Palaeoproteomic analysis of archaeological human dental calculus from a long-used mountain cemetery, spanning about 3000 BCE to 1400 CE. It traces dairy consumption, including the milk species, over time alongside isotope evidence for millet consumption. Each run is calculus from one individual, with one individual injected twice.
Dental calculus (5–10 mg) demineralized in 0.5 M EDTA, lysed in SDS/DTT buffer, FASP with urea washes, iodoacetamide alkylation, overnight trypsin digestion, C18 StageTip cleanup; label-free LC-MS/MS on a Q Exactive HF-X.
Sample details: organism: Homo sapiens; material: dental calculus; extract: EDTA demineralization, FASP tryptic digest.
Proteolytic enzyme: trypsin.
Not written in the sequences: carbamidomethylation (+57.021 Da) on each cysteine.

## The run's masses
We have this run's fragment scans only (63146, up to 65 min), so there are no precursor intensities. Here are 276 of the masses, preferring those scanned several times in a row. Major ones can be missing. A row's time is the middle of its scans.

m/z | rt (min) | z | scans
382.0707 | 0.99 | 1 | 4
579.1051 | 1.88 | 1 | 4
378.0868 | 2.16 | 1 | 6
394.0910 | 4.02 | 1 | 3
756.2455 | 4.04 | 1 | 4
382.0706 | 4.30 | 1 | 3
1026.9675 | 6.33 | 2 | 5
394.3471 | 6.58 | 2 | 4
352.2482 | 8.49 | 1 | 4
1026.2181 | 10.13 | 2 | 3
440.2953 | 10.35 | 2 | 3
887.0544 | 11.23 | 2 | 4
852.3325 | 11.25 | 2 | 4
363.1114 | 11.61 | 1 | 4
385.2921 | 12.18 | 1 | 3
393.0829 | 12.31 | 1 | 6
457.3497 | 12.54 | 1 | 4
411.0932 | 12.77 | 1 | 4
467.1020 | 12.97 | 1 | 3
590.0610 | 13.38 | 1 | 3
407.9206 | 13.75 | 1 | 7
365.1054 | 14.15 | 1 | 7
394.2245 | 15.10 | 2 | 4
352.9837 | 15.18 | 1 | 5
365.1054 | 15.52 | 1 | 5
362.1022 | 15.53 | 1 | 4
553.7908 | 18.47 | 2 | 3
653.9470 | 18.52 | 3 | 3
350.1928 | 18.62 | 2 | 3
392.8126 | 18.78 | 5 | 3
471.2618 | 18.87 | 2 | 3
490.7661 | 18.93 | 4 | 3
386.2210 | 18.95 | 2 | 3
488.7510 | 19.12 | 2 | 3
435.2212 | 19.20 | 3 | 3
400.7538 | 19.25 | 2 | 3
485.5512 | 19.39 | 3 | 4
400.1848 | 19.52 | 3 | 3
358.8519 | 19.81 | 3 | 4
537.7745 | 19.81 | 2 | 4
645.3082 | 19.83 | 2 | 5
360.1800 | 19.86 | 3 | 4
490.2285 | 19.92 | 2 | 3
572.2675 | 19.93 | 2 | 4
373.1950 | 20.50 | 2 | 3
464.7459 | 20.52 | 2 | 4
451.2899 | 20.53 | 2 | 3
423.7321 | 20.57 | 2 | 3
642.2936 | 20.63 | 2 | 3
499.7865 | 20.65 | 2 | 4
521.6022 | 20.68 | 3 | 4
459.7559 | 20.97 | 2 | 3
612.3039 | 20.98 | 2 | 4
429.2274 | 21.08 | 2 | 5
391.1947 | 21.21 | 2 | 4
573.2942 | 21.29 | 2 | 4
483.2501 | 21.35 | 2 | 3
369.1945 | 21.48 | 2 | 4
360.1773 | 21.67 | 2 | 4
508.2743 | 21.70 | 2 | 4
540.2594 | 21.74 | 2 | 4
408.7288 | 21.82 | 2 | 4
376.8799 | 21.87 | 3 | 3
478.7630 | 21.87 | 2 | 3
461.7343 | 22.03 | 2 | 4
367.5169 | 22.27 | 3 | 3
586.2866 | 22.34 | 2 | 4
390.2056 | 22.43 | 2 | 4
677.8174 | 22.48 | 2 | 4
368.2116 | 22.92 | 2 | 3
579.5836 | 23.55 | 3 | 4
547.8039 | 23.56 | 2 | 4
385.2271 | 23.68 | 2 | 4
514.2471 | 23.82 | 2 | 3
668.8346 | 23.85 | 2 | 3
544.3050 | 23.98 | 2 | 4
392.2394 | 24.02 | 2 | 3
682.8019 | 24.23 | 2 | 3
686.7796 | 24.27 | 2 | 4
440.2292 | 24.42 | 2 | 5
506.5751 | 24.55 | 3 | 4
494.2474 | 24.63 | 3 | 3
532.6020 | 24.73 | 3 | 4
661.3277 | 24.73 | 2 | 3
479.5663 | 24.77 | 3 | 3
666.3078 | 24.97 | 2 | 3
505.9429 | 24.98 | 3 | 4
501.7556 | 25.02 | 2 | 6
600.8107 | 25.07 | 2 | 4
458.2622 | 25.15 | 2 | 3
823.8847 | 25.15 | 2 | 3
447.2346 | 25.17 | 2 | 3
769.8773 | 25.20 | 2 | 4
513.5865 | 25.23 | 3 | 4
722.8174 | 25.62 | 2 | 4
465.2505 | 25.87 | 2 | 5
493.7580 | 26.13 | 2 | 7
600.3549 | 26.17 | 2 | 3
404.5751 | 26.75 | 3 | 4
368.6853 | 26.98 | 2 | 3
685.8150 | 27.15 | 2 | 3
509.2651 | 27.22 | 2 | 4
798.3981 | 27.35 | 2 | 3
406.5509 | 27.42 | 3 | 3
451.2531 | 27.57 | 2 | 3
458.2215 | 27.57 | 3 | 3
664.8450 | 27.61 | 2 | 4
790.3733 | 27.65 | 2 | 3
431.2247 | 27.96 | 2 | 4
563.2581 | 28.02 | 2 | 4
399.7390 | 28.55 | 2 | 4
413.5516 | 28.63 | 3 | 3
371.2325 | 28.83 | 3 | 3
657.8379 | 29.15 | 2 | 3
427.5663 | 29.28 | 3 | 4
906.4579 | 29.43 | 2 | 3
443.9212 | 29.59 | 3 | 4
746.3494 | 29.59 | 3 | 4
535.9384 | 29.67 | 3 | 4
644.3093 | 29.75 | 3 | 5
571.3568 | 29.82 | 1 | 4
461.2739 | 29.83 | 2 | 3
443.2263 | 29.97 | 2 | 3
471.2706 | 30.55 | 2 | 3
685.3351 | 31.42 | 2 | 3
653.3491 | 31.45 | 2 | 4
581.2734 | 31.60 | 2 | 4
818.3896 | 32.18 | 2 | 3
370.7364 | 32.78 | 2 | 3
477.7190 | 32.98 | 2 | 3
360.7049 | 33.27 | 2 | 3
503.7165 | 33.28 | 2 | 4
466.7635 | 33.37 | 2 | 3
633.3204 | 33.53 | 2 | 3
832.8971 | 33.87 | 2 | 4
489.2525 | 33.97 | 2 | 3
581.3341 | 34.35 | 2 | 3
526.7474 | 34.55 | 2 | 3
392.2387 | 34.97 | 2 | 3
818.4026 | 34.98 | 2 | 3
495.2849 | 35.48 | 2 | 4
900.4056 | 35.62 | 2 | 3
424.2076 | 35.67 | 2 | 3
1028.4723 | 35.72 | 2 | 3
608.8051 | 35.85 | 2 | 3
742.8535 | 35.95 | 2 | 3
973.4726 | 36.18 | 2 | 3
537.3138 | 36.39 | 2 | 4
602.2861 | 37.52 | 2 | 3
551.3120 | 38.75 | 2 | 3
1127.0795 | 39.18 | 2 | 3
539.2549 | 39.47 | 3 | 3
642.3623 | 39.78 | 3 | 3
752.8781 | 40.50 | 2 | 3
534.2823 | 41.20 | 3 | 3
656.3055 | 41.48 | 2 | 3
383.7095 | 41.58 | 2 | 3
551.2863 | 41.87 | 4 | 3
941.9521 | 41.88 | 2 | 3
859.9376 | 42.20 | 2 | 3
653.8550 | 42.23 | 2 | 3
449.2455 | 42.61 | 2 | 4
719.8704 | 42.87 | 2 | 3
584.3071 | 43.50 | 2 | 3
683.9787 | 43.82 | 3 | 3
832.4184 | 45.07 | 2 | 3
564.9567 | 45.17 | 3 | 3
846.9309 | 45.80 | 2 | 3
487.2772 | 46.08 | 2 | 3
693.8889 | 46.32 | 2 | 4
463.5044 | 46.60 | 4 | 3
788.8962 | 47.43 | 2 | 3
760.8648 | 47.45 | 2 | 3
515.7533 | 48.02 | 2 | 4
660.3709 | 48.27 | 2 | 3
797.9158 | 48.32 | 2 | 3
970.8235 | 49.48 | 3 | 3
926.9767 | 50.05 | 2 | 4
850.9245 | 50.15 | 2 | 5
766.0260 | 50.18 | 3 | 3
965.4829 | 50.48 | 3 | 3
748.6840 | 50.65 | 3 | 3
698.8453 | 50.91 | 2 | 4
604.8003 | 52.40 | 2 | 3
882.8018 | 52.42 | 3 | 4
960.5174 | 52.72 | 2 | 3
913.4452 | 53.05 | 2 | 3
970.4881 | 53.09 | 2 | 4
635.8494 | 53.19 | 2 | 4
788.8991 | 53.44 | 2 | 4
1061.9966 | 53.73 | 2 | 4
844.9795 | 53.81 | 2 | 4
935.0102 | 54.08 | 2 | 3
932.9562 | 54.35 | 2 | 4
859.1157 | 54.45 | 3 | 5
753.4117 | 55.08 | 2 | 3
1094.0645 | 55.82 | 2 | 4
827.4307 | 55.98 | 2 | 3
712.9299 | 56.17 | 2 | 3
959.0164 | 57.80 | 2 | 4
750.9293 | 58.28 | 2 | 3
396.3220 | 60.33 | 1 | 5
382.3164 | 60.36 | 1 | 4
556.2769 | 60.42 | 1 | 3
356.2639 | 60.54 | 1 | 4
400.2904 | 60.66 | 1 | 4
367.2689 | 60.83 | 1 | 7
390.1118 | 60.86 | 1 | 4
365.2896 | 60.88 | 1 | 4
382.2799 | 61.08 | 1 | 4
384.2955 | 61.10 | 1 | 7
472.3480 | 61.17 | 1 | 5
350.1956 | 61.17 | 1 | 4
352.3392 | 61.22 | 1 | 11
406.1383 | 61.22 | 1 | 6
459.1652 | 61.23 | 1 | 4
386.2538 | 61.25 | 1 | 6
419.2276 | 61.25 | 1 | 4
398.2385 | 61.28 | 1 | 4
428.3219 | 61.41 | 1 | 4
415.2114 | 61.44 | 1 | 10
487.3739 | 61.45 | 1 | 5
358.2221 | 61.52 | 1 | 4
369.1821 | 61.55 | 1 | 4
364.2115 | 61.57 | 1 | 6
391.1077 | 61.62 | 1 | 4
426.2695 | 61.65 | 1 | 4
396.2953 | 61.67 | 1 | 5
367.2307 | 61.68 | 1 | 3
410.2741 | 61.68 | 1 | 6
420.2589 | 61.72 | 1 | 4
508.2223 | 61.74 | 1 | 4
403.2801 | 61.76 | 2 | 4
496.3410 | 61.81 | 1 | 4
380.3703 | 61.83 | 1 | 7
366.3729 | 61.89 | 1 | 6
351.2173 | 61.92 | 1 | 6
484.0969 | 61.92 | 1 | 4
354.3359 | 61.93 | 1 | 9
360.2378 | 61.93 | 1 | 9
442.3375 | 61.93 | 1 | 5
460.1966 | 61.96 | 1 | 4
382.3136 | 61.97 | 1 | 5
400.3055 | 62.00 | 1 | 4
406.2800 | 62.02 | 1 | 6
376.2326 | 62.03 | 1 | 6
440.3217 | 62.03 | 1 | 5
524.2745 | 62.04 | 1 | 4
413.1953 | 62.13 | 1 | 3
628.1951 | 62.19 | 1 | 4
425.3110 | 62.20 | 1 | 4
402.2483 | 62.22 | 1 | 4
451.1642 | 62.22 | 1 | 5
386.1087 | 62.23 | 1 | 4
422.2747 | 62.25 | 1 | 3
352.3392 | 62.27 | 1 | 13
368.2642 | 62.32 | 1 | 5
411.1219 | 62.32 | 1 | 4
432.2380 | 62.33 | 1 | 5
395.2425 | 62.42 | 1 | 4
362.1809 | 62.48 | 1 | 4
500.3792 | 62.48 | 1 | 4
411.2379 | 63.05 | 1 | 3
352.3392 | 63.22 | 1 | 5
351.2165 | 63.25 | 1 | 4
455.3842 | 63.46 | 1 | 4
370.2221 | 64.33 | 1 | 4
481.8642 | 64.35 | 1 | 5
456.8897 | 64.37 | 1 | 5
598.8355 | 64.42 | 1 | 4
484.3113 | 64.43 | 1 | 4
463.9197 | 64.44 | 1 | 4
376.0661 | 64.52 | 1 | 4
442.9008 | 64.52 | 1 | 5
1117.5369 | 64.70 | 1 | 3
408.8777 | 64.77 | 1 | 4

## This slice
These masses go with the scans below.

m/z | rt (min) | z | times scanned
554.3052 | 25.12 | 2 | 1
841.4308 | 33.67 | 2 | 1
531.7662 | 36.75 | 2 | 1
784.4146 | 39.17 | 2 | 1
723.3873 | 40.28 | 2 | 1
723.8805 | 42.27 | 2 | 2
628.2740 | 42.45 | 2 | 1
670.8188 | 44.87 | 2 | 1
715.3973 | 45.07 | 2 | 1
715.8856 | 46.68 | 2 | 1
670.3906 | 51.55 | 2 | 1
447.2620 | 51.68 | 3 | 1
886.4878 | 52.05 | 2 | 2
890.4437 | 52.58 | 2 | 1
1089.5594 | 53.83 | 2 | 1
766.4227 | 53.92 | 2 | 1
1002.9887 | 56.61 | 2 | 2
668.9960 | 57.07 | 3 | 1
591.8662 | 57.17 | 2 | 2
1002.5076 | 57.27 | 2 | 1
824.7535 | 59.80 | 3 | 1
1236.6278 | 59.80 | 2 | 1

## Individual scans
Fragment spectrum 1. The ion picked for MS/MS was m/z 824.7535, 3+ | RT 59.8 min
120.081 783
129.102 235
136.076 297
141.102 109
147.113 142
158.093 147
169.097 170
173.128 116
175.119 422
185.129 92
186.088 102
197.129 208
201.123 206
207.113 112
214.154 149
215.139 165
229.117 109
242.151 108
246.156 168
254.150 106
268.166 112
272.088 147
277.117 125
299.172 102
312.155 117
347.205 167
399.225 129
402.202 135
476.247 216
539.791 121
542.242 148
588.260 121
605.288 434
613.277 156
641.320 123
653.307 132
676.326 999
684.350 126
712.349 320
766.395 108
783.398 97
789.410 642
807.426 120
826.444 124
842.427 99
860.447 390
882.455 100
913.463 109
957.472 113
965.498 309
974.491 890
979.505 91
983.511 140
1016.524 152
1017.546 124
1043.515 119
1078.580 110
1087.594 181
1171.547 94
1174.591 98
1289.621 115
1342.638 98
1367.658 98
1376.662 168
Assignment: APVTEDVIGTISDSINALAEETAR
Match probability: 0.99
Interpreted peaks: {"y6": 676.33, "y9": 974.49, "y7": 789.41, "y5": 605.29, "y1": 175.12, "y8": 860.45, "b7": 712.35, "b10-H2O": 965.50, "y4": 476.25, "internal PV": 197.13, "internal VT": 201.12, "b2": 169.10, "y13": 1376.66, "y2": 246.16, "y3": 347.21, "internal TI": 215.14, "b6": 613.28, "internal PVTED": 542.24, "y1-NH3": 158.09, "b10": 983.51, "y5-NH3": 588.26, "b8-H2O": 807.43, "y20-H2O++": 1043.52, "internal VT-CO": 173.13, "y12": 1289.62, "y9-NH3": 957.47, "b3": 268.17, "b11-H2O": 1078.58, "a2": 141.10, "internal NA": 186.09, "internal INA": 299.17, "b9": 882.46, "y8-H2O": 842.43, "b14-H2O": 1367.66, "internal AL": 185.13}

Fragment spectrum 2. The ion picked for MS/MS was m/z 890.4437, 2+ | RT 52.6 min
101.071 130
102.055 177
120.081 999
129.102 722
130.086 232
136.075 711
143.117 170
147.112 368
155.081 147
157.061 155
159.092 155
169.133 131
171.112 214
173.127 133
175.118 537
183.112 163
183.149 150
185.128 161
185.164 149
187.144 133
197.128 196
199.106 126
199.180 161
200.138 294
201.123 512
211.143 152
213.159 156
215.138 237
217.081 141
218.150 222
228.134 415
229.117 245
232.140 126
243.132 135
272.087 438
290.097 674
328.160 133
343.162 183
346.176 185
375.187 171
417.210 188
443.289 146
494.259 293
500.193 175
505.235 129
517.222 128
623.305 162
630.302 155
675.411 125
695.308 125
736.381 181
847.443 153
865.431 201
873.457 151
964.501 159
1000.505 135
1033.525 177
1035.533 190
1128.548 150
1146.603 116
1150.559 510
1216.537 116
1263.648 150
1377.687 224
Assignment: SSDINIDAVELEFEAK
Match probability: 0.99
Interpreted peaks: {"immonium F": 120.08, "y1-H2O": 129.10, "b3": 290.10, "y2-NH3": 201.12, "y10": 1150.56, "b3-H2O": 272.09, "internal IN": 228.13, "y1": 147.11, "y2-H2O": 200.14, "y4": 494.26, "internal DI": 229.12, "internal EL-CO": 215.14, "y1-NH3": 130.09, "y12": 1377.69, "y2": 218.15, "internal AV": 171.11, "y7": 865.43, "y9": 1035.53, "internal DIN": 343.16, "y6": 736.38, "immonium E": 102.06, "b5-NH3": 500.19, "internal AV-CO": 143.12, "y5": 623.31, "y8": 964.50, "b2-H2O": 157.06, "b6": 630.30, "y11": 1263.65, "internal EL": 243.13, "b5": 517.22}

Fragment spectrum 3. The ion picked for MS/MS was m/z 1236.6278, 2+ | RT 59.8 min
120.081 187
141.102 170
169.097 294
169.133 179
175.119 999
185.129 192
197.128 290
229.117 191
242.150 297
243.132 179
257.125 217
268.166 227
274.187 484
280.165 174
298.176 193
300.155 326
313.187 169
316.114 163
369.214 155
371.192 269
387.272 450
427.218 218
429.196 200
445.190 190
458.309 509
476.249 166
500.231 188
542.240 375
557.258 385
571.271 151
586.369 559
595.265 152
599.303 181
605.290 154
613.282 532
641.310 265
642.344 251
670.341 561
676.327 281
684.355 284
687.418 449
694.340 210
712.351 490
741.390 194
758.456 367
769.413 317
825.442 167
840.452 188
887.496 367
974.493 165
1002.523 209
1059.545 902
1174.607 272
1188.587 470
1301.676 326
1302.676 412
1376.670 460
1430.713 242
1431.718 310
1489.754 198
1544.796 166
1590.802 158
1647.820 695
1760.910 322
The same neutral mass as scan 1, in a different charge state and at about the same time. Recurring here: that scan's b6, b7, y1, y4, y5, y6, y9 and y13.
Assignment: APVTEDVIGTISDSINALAEETAR
Match probability: 0.99
Interpreted peaks: {"y1": 175.12, "y16": 1647.82, "b6": 613.28, "b7": 712.35, "y13": 1376.67, "y17": 1760.91, "b2": 169.10, "a7": 684.36, "y6": 676.33, "y11": 1174.61, "internal PVTEDV": 641.31, "b3": 268.17, "internal PVTE": 427.22, "b7-H2O": 694.34, "y14": 1489.75, "internal PVT": 298.18, "internal VTED": 445.19, "internal PVT-H2O": 280.17, "a2": 141.10, "b8": 825.44, "y4": 476.25, "y9": 974.49, "y15": 1590.80, "b4": 369.21, "y5": 605.29}

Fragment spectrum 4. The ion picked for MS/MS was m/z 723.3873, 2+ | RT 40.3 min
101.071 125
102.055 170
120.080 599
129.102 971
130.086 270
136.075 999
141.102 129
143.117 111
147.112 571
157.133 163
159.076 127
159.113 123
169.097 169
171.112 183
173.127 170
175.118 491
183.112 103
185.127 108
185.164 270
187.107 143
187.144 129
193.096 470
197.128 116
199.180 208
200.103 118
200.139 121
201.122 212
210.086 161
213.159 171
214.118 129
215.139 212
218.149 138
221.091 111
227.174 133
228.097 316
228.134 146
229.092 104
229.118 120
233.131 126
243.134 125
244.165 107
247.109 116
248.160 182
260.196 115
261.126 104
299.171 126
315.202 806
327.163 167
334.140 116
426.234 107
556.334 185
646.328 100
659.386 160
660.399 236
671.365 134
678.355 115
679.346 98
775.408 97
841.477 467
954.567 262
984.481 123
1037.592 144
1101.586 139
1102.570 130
Assignment: ASSVM(ox)LGLDIQPAK
Match probability: 0.99
Interpreted peaks: {"y1-H2O": 129.10, "y3": 315.20, "y1": 147.11, "y8": 841.48, "b3-H2O": 228.10, "y1-NH3": 130.09, "y9": 954.57, "y2-NH3": 201.12, "b4-H2O": 327.16, "y10-CH4SO": 1037.59, "y10": 1101.59, "y2": 218.15, "y6": 671.37, "b2": 159.08, "immonium Q": 101.07, "y2-H2O": 200.14, "internal SVM(ox)": 334.14, "y4-NH3": 426.23, "y13-NH3++": 679.35, "b8": 775.41}

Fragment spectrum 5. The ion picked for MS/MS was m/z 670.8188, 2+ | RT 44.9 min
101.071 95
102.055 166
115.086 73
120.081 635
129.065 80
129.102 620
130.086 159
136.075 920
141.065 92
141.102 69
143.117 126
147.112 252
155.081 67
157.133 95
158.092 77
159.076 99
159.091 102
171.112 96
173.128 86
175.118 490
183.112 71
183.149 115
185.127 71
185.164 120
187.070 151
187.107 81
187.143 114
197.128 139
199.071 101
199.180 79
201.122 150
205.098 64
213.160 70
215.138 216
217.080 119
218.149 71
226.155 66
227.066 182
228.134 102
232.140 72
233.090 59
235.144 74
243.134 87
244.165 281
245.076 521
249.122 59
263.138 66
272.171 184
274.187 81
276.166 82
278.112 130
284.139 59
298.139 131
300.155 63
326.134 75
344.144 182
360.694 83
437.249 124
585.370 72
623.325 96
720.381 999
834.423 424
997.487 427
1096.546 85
Assignment: EDVYNPWYVR
Match probability: 0.99
Interpreted peaks: {"y5": 720.38, "immonium Y": 136.08, "b2": 245.08, "y1": 175.12, "y7": 997.49, "y6": 834.42, "b3": 344.14, "b2-H2O": 227.07, "a1": 102.06, "internal YN": 278.11, "y3": 437.25, "a2": 217.08, "immonium W": 159.09, "y4": 623.33, "y8": 1096.55, "y5++": 360.69, "y2": 274.19, "y1-NH3": 158.09, "b3-H2O": 326.13, "internal VY-CO": 235.14, "internal VY": 263.14, "internal PW": 284.14}

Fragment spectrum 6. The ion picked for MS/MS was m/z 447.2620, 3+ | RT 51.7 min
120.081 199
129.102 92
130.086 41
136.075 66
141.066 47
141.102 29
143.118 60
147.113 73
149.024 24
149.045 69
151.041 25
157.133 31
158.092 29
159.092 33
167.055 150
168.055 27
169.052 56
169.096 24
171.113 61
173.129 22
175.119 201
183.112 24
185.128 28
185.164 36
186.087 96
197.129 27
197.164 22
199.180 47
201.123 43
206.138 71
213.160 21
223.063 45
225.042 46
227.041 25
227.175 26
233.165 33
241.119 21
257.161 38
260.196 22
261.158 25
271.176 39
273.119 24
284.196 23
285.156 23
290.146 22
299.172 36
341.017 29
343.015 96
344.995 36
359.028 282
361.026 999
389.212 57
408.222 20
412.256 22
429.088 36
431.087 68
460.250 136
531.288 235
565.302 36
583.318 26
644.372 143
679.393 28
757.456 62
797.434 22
Assignment: GGAVGAGLLLAAVDR
Match probability: 0.99
Interpreted peaks: {"y5": 531.29, "y1": 175.12, "y6": 644.37, "y4": 460.25, "b3": 186.09, "y7": 757.46, "y3": 389.21, "a4": 257.16, "internal AVGA": 299.17, "a3": 158.09, "b8": 583.32, "y2-NH3": 273.12, "b4": 285.16, "internal GLL": 284.20, "y2": 290.15}

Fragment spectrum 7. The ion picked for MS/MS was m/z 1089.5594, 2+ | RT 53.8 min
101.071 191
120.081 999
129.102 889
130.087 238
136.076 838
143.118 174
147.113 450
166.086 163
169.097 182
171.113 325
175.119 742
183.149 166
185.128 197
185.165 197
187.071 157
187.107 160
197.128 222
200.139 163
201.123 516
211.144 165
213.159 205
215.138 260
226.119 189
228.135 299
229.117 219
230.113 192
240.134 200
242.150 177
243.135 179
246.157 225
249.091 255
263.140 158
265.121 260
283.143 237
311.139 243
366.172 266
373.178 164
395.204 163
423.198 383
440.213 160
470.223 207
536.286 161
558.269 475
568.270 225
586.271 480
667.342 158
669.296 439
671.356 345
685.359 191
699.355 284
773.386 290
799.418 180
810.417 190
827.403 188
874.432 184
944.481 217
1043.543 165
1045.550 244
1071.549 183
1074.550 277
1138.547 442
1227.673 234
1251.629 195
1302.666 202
Assignment: VAEGTQVLELPFKGDDITM(ox)V
Match probability: 0.85
Interpreted peaks: {"immonium F": 120.08, "y2-CH4SO": 201.12, "y10": 1138.55, "b2": 171.11, "y10-CH4SO": 1074.55, "y3": 366.17, "y2": 265.12, "b6-H2O": 568.27, "y11": 1251.63, "immonium Q": 101.07, "b7": 685.36, "a2": 143.12, "b5-H2O": 440.21, "b7-H2O": 667.34}

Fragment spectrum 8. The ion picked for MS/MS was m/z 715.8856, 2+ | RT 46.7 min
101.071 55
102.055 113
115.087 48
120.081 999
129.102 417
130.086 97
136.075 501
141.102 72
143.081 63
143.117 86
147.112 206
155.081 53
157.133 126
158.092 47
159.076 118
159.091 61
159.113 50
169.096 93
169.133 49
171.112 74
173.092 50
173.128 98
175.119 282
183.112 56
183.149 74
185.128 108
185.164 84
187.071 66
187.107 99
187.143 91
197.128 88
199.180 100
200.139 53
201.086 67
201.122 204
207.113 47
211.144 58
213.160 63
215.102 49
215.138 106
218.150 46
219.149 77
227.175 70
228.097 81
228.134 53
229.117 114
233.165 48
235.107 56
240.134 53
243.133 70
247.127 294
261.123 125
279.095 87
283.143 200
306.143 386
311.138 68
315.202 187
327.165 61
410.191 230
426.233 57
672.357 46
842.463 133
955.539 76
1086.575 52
Relative to scan 4, this peptide measures about 15.00 Da lighter. Recurring here: scan 4's b2, y1, y2 and y3. Shifted by that mass: scan 4's y10 to 1086.58.
Assignment: ASSVMLGLDIQ(deam)PAK
Match probability: 0.95
Interpreted peaks: {"y1-H2O": 129.10, "y1": 147.11, "y2-NH3": 201.12, "y3": 315.20, "y8": 842.46, "b2": 159.08, "y1-NH3": 130.09, "b3-H2O": 228.10, "y9": 955.54, "b4-H2O": 327.17, "y4-H2O": 426.23, "y2-H2O": 200.14, "y10": 1086.58, "y2": 218.15, "y6": 672.36}

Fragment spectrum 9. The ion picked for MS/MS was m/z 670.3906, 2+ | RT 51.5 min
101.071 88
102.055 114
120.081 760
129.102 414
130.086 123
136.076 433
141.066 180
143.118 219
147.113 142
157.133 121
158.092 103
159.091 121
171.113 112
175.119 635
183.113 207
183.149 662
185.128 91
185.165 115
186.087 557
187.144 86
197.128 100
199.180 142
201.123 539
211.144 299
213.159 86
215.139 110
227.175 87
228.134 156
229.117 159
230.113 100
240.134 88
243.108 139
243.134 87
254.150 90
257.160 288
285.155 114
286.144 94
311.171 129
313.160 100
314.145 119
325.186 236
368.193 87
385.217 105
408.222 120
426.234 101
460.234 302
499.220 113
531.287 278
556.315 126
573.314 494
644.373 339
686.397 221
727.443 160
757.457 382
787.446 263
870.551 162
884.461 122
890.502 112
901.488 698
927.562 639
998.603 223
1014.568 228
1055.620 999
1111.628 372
The same neutral mass as scan 6, in a different charge state and at about the same time. The peaks in common include that scan's b3, b4, y1, y5, y6 and y7.
Assignment: GGAVGAGLLLAAVDR
Match probability: 0.99
Interpreted peaks: {"y11": 1055.62, "y9": 927.56, "y1": 175.12, "b3": 186.09, "y7": 757.46, "y6": 644.37, "a4": 257.16, "y5": 531.29, "y10": 998.60, "internal GAV": 228.13, "b4": 285.16, "a3": 158.09}

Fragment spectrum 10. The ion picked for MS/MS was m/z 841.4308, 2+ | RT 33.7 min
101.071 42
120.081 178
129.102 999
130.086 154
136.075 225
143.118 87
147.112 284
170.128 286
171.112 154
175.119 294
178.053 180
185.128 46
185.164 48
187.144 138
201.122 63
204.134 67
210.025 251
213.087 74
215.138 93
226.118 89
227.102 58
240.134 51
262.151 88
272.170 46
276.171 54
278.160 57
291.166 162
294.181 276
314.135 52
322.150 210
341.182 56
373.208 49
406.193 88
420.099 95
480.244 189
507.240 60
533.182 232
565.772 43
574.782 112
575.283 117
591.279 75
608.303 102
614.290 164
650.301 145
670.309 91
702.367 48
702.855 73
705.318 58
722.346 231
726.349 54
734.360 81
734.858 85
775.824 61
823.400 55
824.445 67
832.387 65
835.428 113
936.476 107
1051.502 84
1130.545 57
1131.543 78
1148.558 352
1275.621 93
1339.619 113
Assignment: TLKPM(ox)TWTSLTN(deam)SGK
Match probability: 0.98
Interpreted peaks: {"y1-H2O": 129.10, "y1": 147.11, "y3": 291.17, "y1-NH3": 130.09, "a2": 187.14, "y12": 1339.62, "y12-CH4SO": 1275.62, "b2": 215.14, "y12++": 670.31, "y4": 406.19, "y13++ M+1": 734.86, "y13++": 734.36, "y2": 204.13, "y5": 507.24}

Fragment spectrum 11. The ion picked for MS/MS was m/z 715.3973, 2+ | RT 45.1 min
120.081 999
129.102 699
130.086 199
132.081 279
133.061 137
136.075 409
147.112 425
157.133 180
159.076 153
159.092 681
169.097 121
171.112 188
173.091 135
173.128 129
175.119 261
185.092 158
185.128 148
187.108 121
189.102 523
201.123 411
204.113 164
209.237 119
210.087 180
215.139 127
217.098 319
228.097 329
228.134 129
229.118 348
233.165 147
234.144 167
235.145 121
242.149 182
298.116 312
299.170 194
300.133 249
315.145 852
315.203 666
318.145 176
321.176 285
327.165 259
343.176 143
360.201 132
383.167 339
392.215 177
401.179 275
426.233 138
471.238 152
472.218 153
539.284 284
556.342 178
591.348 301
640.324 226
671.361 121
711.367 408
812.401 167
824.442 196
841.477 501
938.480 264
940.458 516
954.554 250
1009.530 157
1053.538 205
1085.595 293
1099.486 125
Against scan 8, the neutral mass is about 0.98 Da lighter. The peaks in common include scan 8's b2, y1 and y3. Moved by the same mass: scan 8's y8 to 841.48, y9 to 954.55, y10 to 1085.60.
Assignment: ASSVMLGLDIQPAK
Match probability: 0.90
Interpreted peaks: {"y1-H2O": 129.10, "y3": 315.20, "y8": 841.48, "y1": 147.11, "y2-NH3": 201.12, "b3-H2O": 228.10, "y10": 1085.60, "b4-H2O": 327.17, "y9": 954.55, "y1-NH3": 130.09, "y8-NH3": 824.44, "y5": 556.34, "internal SVM": 318.15, "b2": 159.08, "y4-NH3": 426.23, "y6": 671.36}

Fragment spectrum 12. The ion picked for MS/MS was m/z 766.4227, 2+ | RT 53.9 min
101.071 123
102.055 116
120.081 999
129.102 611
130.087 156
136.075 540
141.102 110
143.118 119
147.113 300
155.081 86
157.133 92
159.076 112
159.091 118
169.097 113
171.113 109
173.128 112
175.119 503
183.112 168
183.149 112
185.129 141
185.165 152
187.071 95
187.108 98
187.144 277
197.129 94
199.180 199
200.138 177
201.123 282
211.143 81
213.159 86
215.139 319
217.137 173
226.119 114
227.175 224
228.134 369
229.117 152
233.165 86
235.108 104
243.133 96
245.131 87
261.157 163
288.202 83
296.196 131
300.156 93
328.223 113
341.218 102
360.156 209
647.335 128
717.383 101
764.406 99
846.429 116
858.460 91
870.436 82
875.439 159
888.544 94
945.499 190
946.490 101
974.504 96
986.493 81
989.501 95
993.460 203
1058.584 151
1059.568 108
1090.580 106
Assignment: MIDIIVEQLSVDR picked at isotope +1
Match probability: 0.90
Interpreted peaks: {"y1": 175.12, "b3": 360.16, "y8": 945.50, "a2": 217.14, "y9": 1058.58, "immonium Q": 101.07, "immonium E": 102.06, "y7": 846.43, "y6": 717.38, "b2": 245.13}

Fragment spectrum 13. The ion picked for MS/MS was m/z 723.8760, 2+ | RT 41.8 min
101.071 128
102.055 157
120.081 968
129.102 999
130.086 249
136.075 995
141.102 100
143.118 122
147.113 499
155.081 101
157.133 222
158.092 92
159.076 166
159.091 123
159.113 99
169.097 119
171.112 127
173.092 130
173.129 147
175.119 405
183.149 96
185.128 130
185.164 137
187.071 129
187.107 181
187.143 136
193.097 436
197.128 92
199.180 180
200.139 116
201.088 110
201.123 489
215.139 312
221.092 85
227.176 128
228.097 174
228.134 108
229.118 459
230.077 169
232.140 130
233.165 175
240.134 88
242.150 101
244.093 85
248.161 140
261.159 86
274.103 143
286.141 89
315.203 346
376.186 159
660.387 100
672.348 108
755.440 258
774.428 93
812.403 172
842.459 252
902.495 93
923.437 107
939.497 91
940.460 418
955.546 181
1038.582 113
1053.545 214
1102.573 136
Relative to scan 4, this peptide measures about 0.98 Da heavier. Shared peaks include scan 4's b2, y1 and y3. Shifted by that mass: scan 4's y6 to 672.35, y8 to 842.46, y9 to 955.55, y10 to 1102.57.
Assignment: ASSVM(ox)LGLDIQ(deam)PAK
Match probability: 0.95
Interpreted peaks: {"y1-H2O": 129.10, "y1": 147.11, "y2-NH3": 201.12, "y3": 315.20, "y8": 842.46, "y1-NH3": 130.09, "y9": 955.55, "b3-H2O": 228.10, "b2": 159.08, "y10": 1102.57, "y2-H2O": 200.14, "y10-CH4SO": 1038.58, "y6": 672.35}

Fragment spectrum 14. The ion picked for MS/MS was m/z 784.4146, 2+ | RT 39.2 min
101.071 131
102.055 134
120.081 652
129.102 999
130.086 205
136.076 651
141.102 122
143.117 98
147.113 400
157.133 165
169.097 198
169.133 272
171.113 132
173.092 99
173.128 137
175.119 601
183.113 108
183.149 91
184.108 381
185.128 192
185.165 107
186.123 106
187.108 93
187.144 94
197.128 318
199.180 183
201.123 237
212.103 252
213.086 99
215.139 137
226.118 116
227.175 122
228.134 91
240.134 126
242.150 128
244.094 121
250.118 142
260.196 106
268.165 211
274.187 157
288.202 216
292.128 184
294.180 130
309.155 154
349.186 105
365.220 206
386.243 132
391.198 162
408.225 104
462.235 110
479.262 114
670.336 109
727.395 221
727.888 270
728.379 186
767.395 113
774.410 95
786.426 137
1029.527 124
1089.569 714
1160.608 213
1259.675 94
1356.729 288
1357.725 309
Assignment: NPPVAPAFTANAELR
Match probability: 0.99
Interpreted peaks: {"y10": 1089.57, "immonium F": 120.08, "y1": 175.12, "a2": 184.11, "y13 M+1": 1357.73, "y13": 1356.73, "b2": 212.10, "y14++": 727.40, "y2": 288.20, "y11": 1160.61, "internal PVA": 268.17, "internal PPVA": 365.22, "b3-NH3": 292.13, "b4-NH3": 391.20, "b3": 309.16, "immonium E": 102.06, "internal PPV": 294.18, "internal APA": 240.13, "b5": 479.26, "b5-NH3": 462.24, "b4": 408.23, "y7": 774.41, "y12": 1259.68}

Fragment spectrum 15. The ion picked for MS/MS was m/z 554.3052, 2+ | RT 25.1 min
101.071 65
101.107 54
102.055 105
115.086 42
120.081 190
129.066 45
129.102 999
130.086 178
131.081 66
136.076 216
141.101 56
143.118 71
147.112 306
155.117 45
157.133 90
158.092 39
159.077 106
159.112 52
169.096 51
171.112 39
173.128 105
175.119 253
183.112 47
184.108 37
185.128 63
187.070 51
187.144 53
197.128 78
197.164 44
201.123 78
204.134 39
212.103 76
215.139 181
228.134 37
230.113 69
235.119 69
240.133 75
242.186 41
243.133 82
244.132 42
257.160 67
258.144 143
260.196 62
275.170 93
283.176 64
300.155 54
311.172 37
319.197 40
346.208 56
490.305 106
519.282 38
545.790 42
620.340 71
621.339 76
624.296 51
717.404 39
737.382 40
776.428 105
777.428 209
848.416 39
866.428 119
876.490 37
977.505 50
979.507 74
Assignment: KLEIYDAQK
Match probability: 0.99
Interpreted peaks: {"y1-H2O": 129.10, "y1": 147.11, "immonium Y": 136.08, "y1-NH3": 130.09, "y2-NH3": 258.14, "y7": 866.43, "immonium E": 102.06, "y2": 275.17, "y8": 979.51, "y2-H2O": 257.16, "immonium Q": 101.07, "y3": 346.21, "a1": 101.11, "y5": 624.30, "parent-NH3++": 545.79, "b2": 242.19, "y6": 737.38, "y7-H2O": 848.42, "internal LEIY": 519.28}

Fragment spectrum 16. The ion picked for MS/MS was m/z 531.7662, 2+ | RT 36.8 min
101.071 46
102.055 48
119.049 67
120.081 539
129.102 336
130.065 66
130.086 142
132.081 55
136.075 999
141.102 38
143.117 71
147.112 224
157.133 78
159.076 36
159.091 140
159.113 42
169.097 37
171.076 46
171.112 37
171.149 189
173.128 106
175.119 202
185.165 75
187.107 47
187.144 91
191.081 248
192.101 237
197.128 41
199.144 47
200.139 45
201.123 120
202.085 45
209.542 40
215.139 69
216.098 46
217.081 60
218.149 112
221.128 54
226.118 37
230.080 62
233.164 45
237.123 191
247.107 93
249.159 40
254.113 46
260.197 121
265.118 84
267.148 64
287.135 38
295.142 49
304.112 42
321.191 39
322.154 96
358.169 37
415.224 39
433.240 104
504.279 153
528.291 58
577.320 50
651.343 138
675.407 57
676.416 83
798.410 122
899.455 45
Assignment: YTFFASQAK
Match probability: 0.99
Interpreted peaks: {"immonium Y": 136.08, "immonium F": 120.08, "y1-H2O": 129.10, "y1": 147.11, "a2": 237.12, "y5": 504.28, "y1-NH3": 130.09, "y6": 651.34, "y7": 798.41, "y2-NH3": 201.12, "y2": 218.15, "y4": 433.24, "b2-H2O": 247.11, "b2": 265.12, "internal FF-CO": 267.15, "internal FF": 295.14, "immonium Q": 101.07, "internal SQ": 216.10, "y2-H2O": 200.14, "y8": 899.46, "y4-H2O": 415.22, "internal ASQ": 287.14, "internal ASQA": 358.17, "internal AS": 159.08}

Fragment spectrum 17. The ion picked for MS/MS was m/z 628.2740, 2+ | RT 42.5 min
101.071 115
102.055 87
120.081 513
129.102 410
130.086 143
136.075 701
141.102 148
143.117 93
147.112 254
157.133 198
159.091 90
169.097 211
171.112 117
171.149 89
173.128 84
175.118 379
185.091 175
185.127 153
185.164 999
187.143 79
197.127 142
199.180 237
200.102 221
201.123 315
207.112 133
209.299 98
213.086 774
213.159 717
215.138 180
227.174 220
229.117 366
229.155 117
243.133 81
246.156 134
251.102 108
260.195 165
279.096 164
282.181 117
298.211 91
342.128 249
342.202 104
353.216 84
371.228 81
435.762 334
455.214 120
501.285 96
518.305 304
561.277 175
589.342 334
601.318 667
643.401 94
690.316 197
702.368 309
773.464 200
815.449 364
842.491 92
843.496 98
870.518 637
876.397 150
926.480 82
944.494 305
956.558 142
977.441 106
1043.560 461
Assignment: YDTWEWEAR
Match probability: 0.90
Interpreted peaks: {"immonium Y": 136.08, "y1": 175.12, "y5": 690.32, "y4": 561.28, "b2": 279.10, "y6": 876.40, "y2": 246.16, "a2": 251.10, "y7": 977.44, "immonium W": 159.09, "immonium E": 102.06}

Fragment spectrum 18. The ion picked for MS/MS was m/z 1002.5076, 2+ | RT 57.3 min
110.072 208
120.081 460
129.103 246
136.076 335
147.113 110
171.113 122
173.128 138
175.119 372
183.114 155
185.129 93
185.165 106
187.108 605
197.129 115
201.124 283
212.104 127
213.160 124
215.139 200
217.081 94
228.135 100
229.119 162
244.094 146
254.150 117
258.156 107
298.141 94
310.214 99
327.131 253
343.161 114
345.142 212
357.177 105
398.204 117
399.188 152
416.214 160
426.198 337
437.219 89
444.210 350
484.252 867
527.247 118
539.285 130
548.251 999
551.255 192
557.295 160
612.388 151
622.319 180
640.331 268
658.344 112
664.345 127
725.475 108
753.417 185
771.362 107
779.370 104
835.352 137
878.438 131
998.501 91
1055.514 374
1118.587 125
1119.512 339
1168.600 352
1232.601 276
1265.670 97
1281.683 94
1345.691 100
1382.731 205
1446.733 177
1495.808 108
Assignment: VTYGNGFFYDDLPVAGLR
Match probability: 0.70
Interpreted peaks: {"immonium F": 120.08, "y1": 175.12, "immonium Y": 136.08, "b2": 201.12, "b2-H2O": 183.11, "y6": 612.39, "a2": 173.13, "y10": 1118.59, "y7": 725.48, "y11": 1265.67}

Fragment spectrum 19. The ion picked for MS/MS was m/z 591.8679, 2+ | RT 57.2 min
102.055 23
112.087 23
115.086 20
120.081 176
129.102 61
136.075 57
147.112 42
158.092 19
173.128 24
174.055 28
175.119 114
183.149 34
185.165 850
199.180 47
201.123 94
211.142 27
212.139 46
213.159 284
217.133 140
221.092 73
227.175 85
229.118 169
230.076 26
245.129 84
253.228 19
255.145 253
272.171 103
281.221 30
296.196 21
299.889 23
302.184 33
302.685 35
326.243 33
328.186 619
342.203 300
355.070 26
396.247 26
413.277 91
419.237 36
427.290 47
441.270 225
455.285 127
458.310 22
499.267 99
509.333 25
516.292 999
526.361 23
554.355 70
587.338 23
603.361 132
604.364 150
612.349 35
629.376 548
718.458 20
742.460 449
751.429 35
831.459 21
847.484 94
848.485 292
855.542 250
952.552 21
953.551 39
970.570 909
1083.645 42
Assignment: VIDLLIPFPR
Match probability: 0.99
Interpreted peaks: {"y4": 516.29, "y8": 970.57, "a2": 185.17, "b3": 328.19, "y5": 629.38, "y6": 742.46, "internal IDL": 342.20, "b2": 213.16, "y2-NH3": 255.15, "y7": 855.54, "b4": 441.27, "immonium F": 120.08, "internal ID": 229.12, "internal PF-CO": 217.13, "internal IDLL": 455.29, "y1": 175.12, "y2": 272.17, "y4-NH3": 499.27, "internal ID-CO": 201.12, "a4": 413.28, "internal LL": 227.18, "internal PF": 245.13, "b5": 554.36, "internal LL-CO": 199.18, "y9": 1083.65, "y8-NH3": 953.55, "y3": 419.24, "y5-NH3": 612.35, "internal IP-CO": 183.15, "internal IP": 211.14, "a5": 526.36, "immonium R-NH3": 112.09, "y8-H2O": 952.55, "y1-NH3": 158.09}

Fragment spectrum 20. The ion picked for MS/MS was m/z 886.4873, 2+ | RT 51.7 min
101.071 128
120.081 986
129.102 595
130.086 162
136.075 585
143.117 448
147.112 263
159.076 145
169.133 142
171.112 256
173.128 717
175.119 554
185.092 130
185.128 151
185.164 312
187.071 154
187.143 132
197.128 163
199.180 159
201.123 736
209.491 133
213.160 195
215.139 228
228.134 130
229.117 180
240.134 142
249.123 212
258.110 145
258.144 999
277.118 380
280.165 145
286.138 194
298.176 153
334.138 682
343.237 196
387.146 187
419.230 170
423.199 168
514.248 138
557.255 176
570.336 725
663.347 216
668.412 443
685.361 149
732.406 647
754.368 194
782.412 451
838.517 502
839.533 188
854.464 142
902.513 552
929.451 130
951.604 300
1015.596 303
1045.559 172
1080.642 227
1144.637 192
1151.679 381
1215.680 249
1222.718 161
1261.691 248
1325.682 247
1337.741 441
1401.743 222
Assignment: TVGIN(deam)AAEIGLPVITM(ox)R
Match probability: 0.90
Interpreted peaks: {"b3": 258.14, "b2": 201.12, "a2": 173.13, "y6": 732.41, "y1": 175.12, "y8": 902.51, "y8-CH4SO": 838.52, "y6-CH4SO": 668.41, "y13-CH4SO": 1337.74, "y11-CH4SO": 1151.68, "y9": 1015.60, "y9-CH4SO": 951.60, "y11": 1215.68, "y10-CH4SO": 1080.64, "y13": 1401.74, "internal GIN(deam)": 286.14, "y10": 1144.64, "y3": 423.20, "y12-CH4SO": 1222.72, "internal N(deam)AA": 258.11, "b3-H2O": 240.13}

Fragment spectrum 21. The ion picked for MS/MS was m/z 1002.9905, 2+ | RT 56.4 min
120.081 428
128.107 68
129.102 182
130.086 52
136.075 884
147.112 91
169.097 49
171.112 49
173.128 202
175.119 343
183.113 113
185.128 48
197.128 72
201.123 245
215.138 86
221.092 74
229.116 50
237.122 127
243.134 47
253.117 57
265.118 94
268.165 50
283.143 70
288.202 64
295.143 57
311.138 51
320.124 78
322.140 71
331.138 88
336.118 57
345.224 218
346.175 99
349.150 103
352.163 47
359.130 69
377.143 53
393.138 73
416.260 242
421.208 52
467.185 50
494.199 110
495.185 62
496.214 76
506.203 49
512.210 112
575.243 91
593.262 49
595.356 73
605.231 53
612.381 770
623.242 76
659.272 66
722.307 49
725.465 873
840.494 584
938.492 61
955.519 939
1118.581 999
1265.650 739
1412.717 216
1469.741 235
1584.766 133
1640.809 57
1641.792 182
Assignment: VTYGN(deam)GFFYDDLPVAGLR
Match probability: 0.99
Interpreted peaks: {"y10": 1118.58, "y9": 955.52, "immonium Y": 136.08, "y7": 725.47, "y6": 612.38, "y11": 1265.65, "y8": 840.49, "immonium F": 120.08, "y1": 175.12, "b2": 201.12, "y4": 416.26, "y13": 1469.74, "y3": 345.22, "y12": 1412.72, "a2": 173.13, "y15": 1641.79, "y14": 1584.77, "internal TY-CO": 237.12, "b2-H2O": 183.11, "b3-H2O": 346.18, "internal TY": 265.12, "b6-H2O": 575.24, "internal N(deam)GF": 320.12, "internal YG": 221.09, "y6-NH3": 595.36, "internal YGN(deam)G": 393.14, "internal PV": 197.13, "internal TYG": 322.14, "internal FY-CO": 283.14, "y2": 288.20, "y9-NH3": 938.49, "internal YGN(deam)": 336.12, "internal FF": 295.14, "internal GN(deam)GF": 377.14, "b4": 421.21, "internal FY": 311.14, "internal DL": 229.12, "internal PVA": 268.17, "internal VA": 171.11, "b7-H2O": 722.31, "internal GFF": 352.16}

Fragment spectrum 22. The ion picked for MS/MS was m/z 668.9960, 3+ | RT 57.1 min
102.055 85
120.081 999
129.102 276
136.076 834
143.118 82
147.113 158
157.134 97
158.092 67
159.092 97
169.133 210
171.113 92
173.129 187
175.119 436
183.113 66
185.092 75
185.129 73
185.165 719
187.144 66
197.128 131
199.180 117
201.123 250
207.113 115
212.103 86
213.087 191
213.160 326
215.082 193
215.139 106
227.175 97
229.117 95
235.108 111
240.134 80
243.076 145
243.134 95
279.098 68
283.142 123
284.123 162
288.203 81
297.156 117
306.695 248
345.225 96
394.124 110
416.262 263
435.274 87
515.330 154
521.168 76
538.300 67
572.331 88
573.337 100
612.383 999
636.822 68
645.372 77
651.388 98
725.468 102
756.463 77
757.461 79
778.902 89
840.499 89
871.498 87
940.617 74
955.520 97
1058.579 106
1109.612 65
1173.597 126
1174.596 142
The same neutral mass as scan 21, at another charge. The peaks in common include that scan's y1, y2, y3, y4, y6, y7, y8 and y9.
Assignment: VTYGN(deam)GFFYDDLPVAGLR
Match probability: 0.85
Interpreted peaks: {"immonium F": 120.08, "y6": 612.38, "immonium Y": 136.08, "y1": 175.12, "y4": 416.26, "b2": 201.12, "y6++": 306.70, "internal PV-CO": 169.13, "a2": 173.13, "y5": 515.33, "internal PV": 197.13, "internal YDD": 394.12, "y7": 725.47, "y9": 955.52, "y3": 345.23, "internal DL": 229.12, "internal VA": 171.11, "y8": 840.50, "internal VA-CO": 143.12, "y2": 288.20, "internal YD": 279.10, "y1-NH3": 158.09, "b2-H2O": 183.11}

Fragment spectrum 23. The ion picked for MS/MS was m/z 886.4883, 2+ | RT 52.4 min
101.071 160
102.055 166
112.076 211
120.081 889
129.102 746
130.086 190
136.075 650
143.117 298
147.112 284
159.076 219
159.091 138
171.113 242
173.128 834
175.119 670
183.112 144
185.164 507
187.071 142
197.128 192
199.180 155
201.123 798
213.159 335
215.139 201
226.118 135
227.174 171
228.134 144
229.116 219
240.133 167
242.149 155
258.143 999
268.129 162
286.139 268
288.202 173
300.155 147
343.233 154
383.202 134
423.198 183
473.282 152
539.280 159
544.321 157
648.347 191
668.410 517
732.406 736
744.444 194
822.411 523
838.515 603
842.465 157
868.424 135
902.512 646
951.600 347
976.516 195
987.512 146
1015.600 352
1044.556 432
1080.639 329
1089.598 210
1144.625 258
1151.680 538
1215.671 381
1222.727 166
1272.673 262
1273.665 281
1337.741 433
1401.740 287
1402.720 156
Same precursor as scan 20. Shared peaks include that scan's y1, y3, y6, y8, y9, y10, y11 and y13.
Assignment: TVGIN(deam)AAEIGLPVITM(ox)R
Match probability: 0.95
Interpreted peaks: {"b3": 258.14, "a2": 173.13, "b2": 201.12, "y6": 732.41, "y1": 175.12, "y8": 902.51, "y8-CH4SO": 838.52, "y11-CH4SO": 1151.68, "y6-CH4SO": 668.41, "y13-CH4SO": 1337.74, "y11": 1215.67, "y9": 1015.60, "y9-CH4SO": 951.60, "y10-CH4SO": 1080.64, "y13": 1401.74, "internal GIN(deam)": 286.14, "y10": 1144.63, "y3": 423.20, "b3-H2O": 240.13, "immonium E": 102.06, "b6-H2O": 539.28, "internal IN(deam)A": 300.16, "b2-H2O": 183.11}

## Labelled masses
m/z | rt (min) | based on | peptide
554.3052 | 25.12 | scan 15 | KLEIYDAQK
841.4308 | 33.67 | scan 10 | TLKPM(ox)TWTSLTN(deam)SGK
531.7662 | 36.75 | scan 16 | YTFFASQAK
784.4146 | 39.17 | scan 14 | NPPVAPAFTANAELR
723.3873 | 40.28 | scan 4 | ASSVM(ox)LGLDIQPAK
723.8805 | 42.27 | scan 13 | ASSVM(ox)LGLDIQ(deam)PAK
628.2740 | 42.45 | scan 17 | YDTWEWEAR
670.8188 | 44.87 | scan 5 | EDVYNPWYVR
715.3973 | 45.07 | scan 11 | ASSVMLGLDIQPAK
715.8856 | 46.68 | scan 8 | ASSVMLGLDIQ(deam)PAK
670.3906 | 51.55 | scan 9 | GGAVGAGLLLAAVDR
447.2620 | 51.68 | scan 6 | GGAVGAGLLLAAVDR
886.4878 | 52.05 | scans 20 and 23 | TVGIN(deam)AAEIGLPVITM(ox)R
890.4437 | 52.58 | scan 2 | SSDINIDAVELEFEAK
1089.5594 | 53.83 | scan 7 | VAEGTQVLELPFKGDDITM(ox)V
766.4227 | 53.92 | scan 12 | MIDIIVEQLSVDR picked at isotope +1
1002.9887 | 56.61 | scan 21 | VTYGN(deam)GFFYDDLPVAGLR
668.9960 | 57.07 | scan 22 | VTYGN(deam)GFFYDDLPVAGLR
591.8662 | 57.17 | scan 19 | VIDLLIPFPR
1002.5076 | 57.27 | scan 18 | VTYGNGFFYDDLPVAGLR (uncertain)
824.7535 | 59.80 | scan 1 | APVTEDVIGTISDSINALAEETAR
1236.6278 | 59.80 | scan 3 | APVTEDVIGTISDSINALAEETAR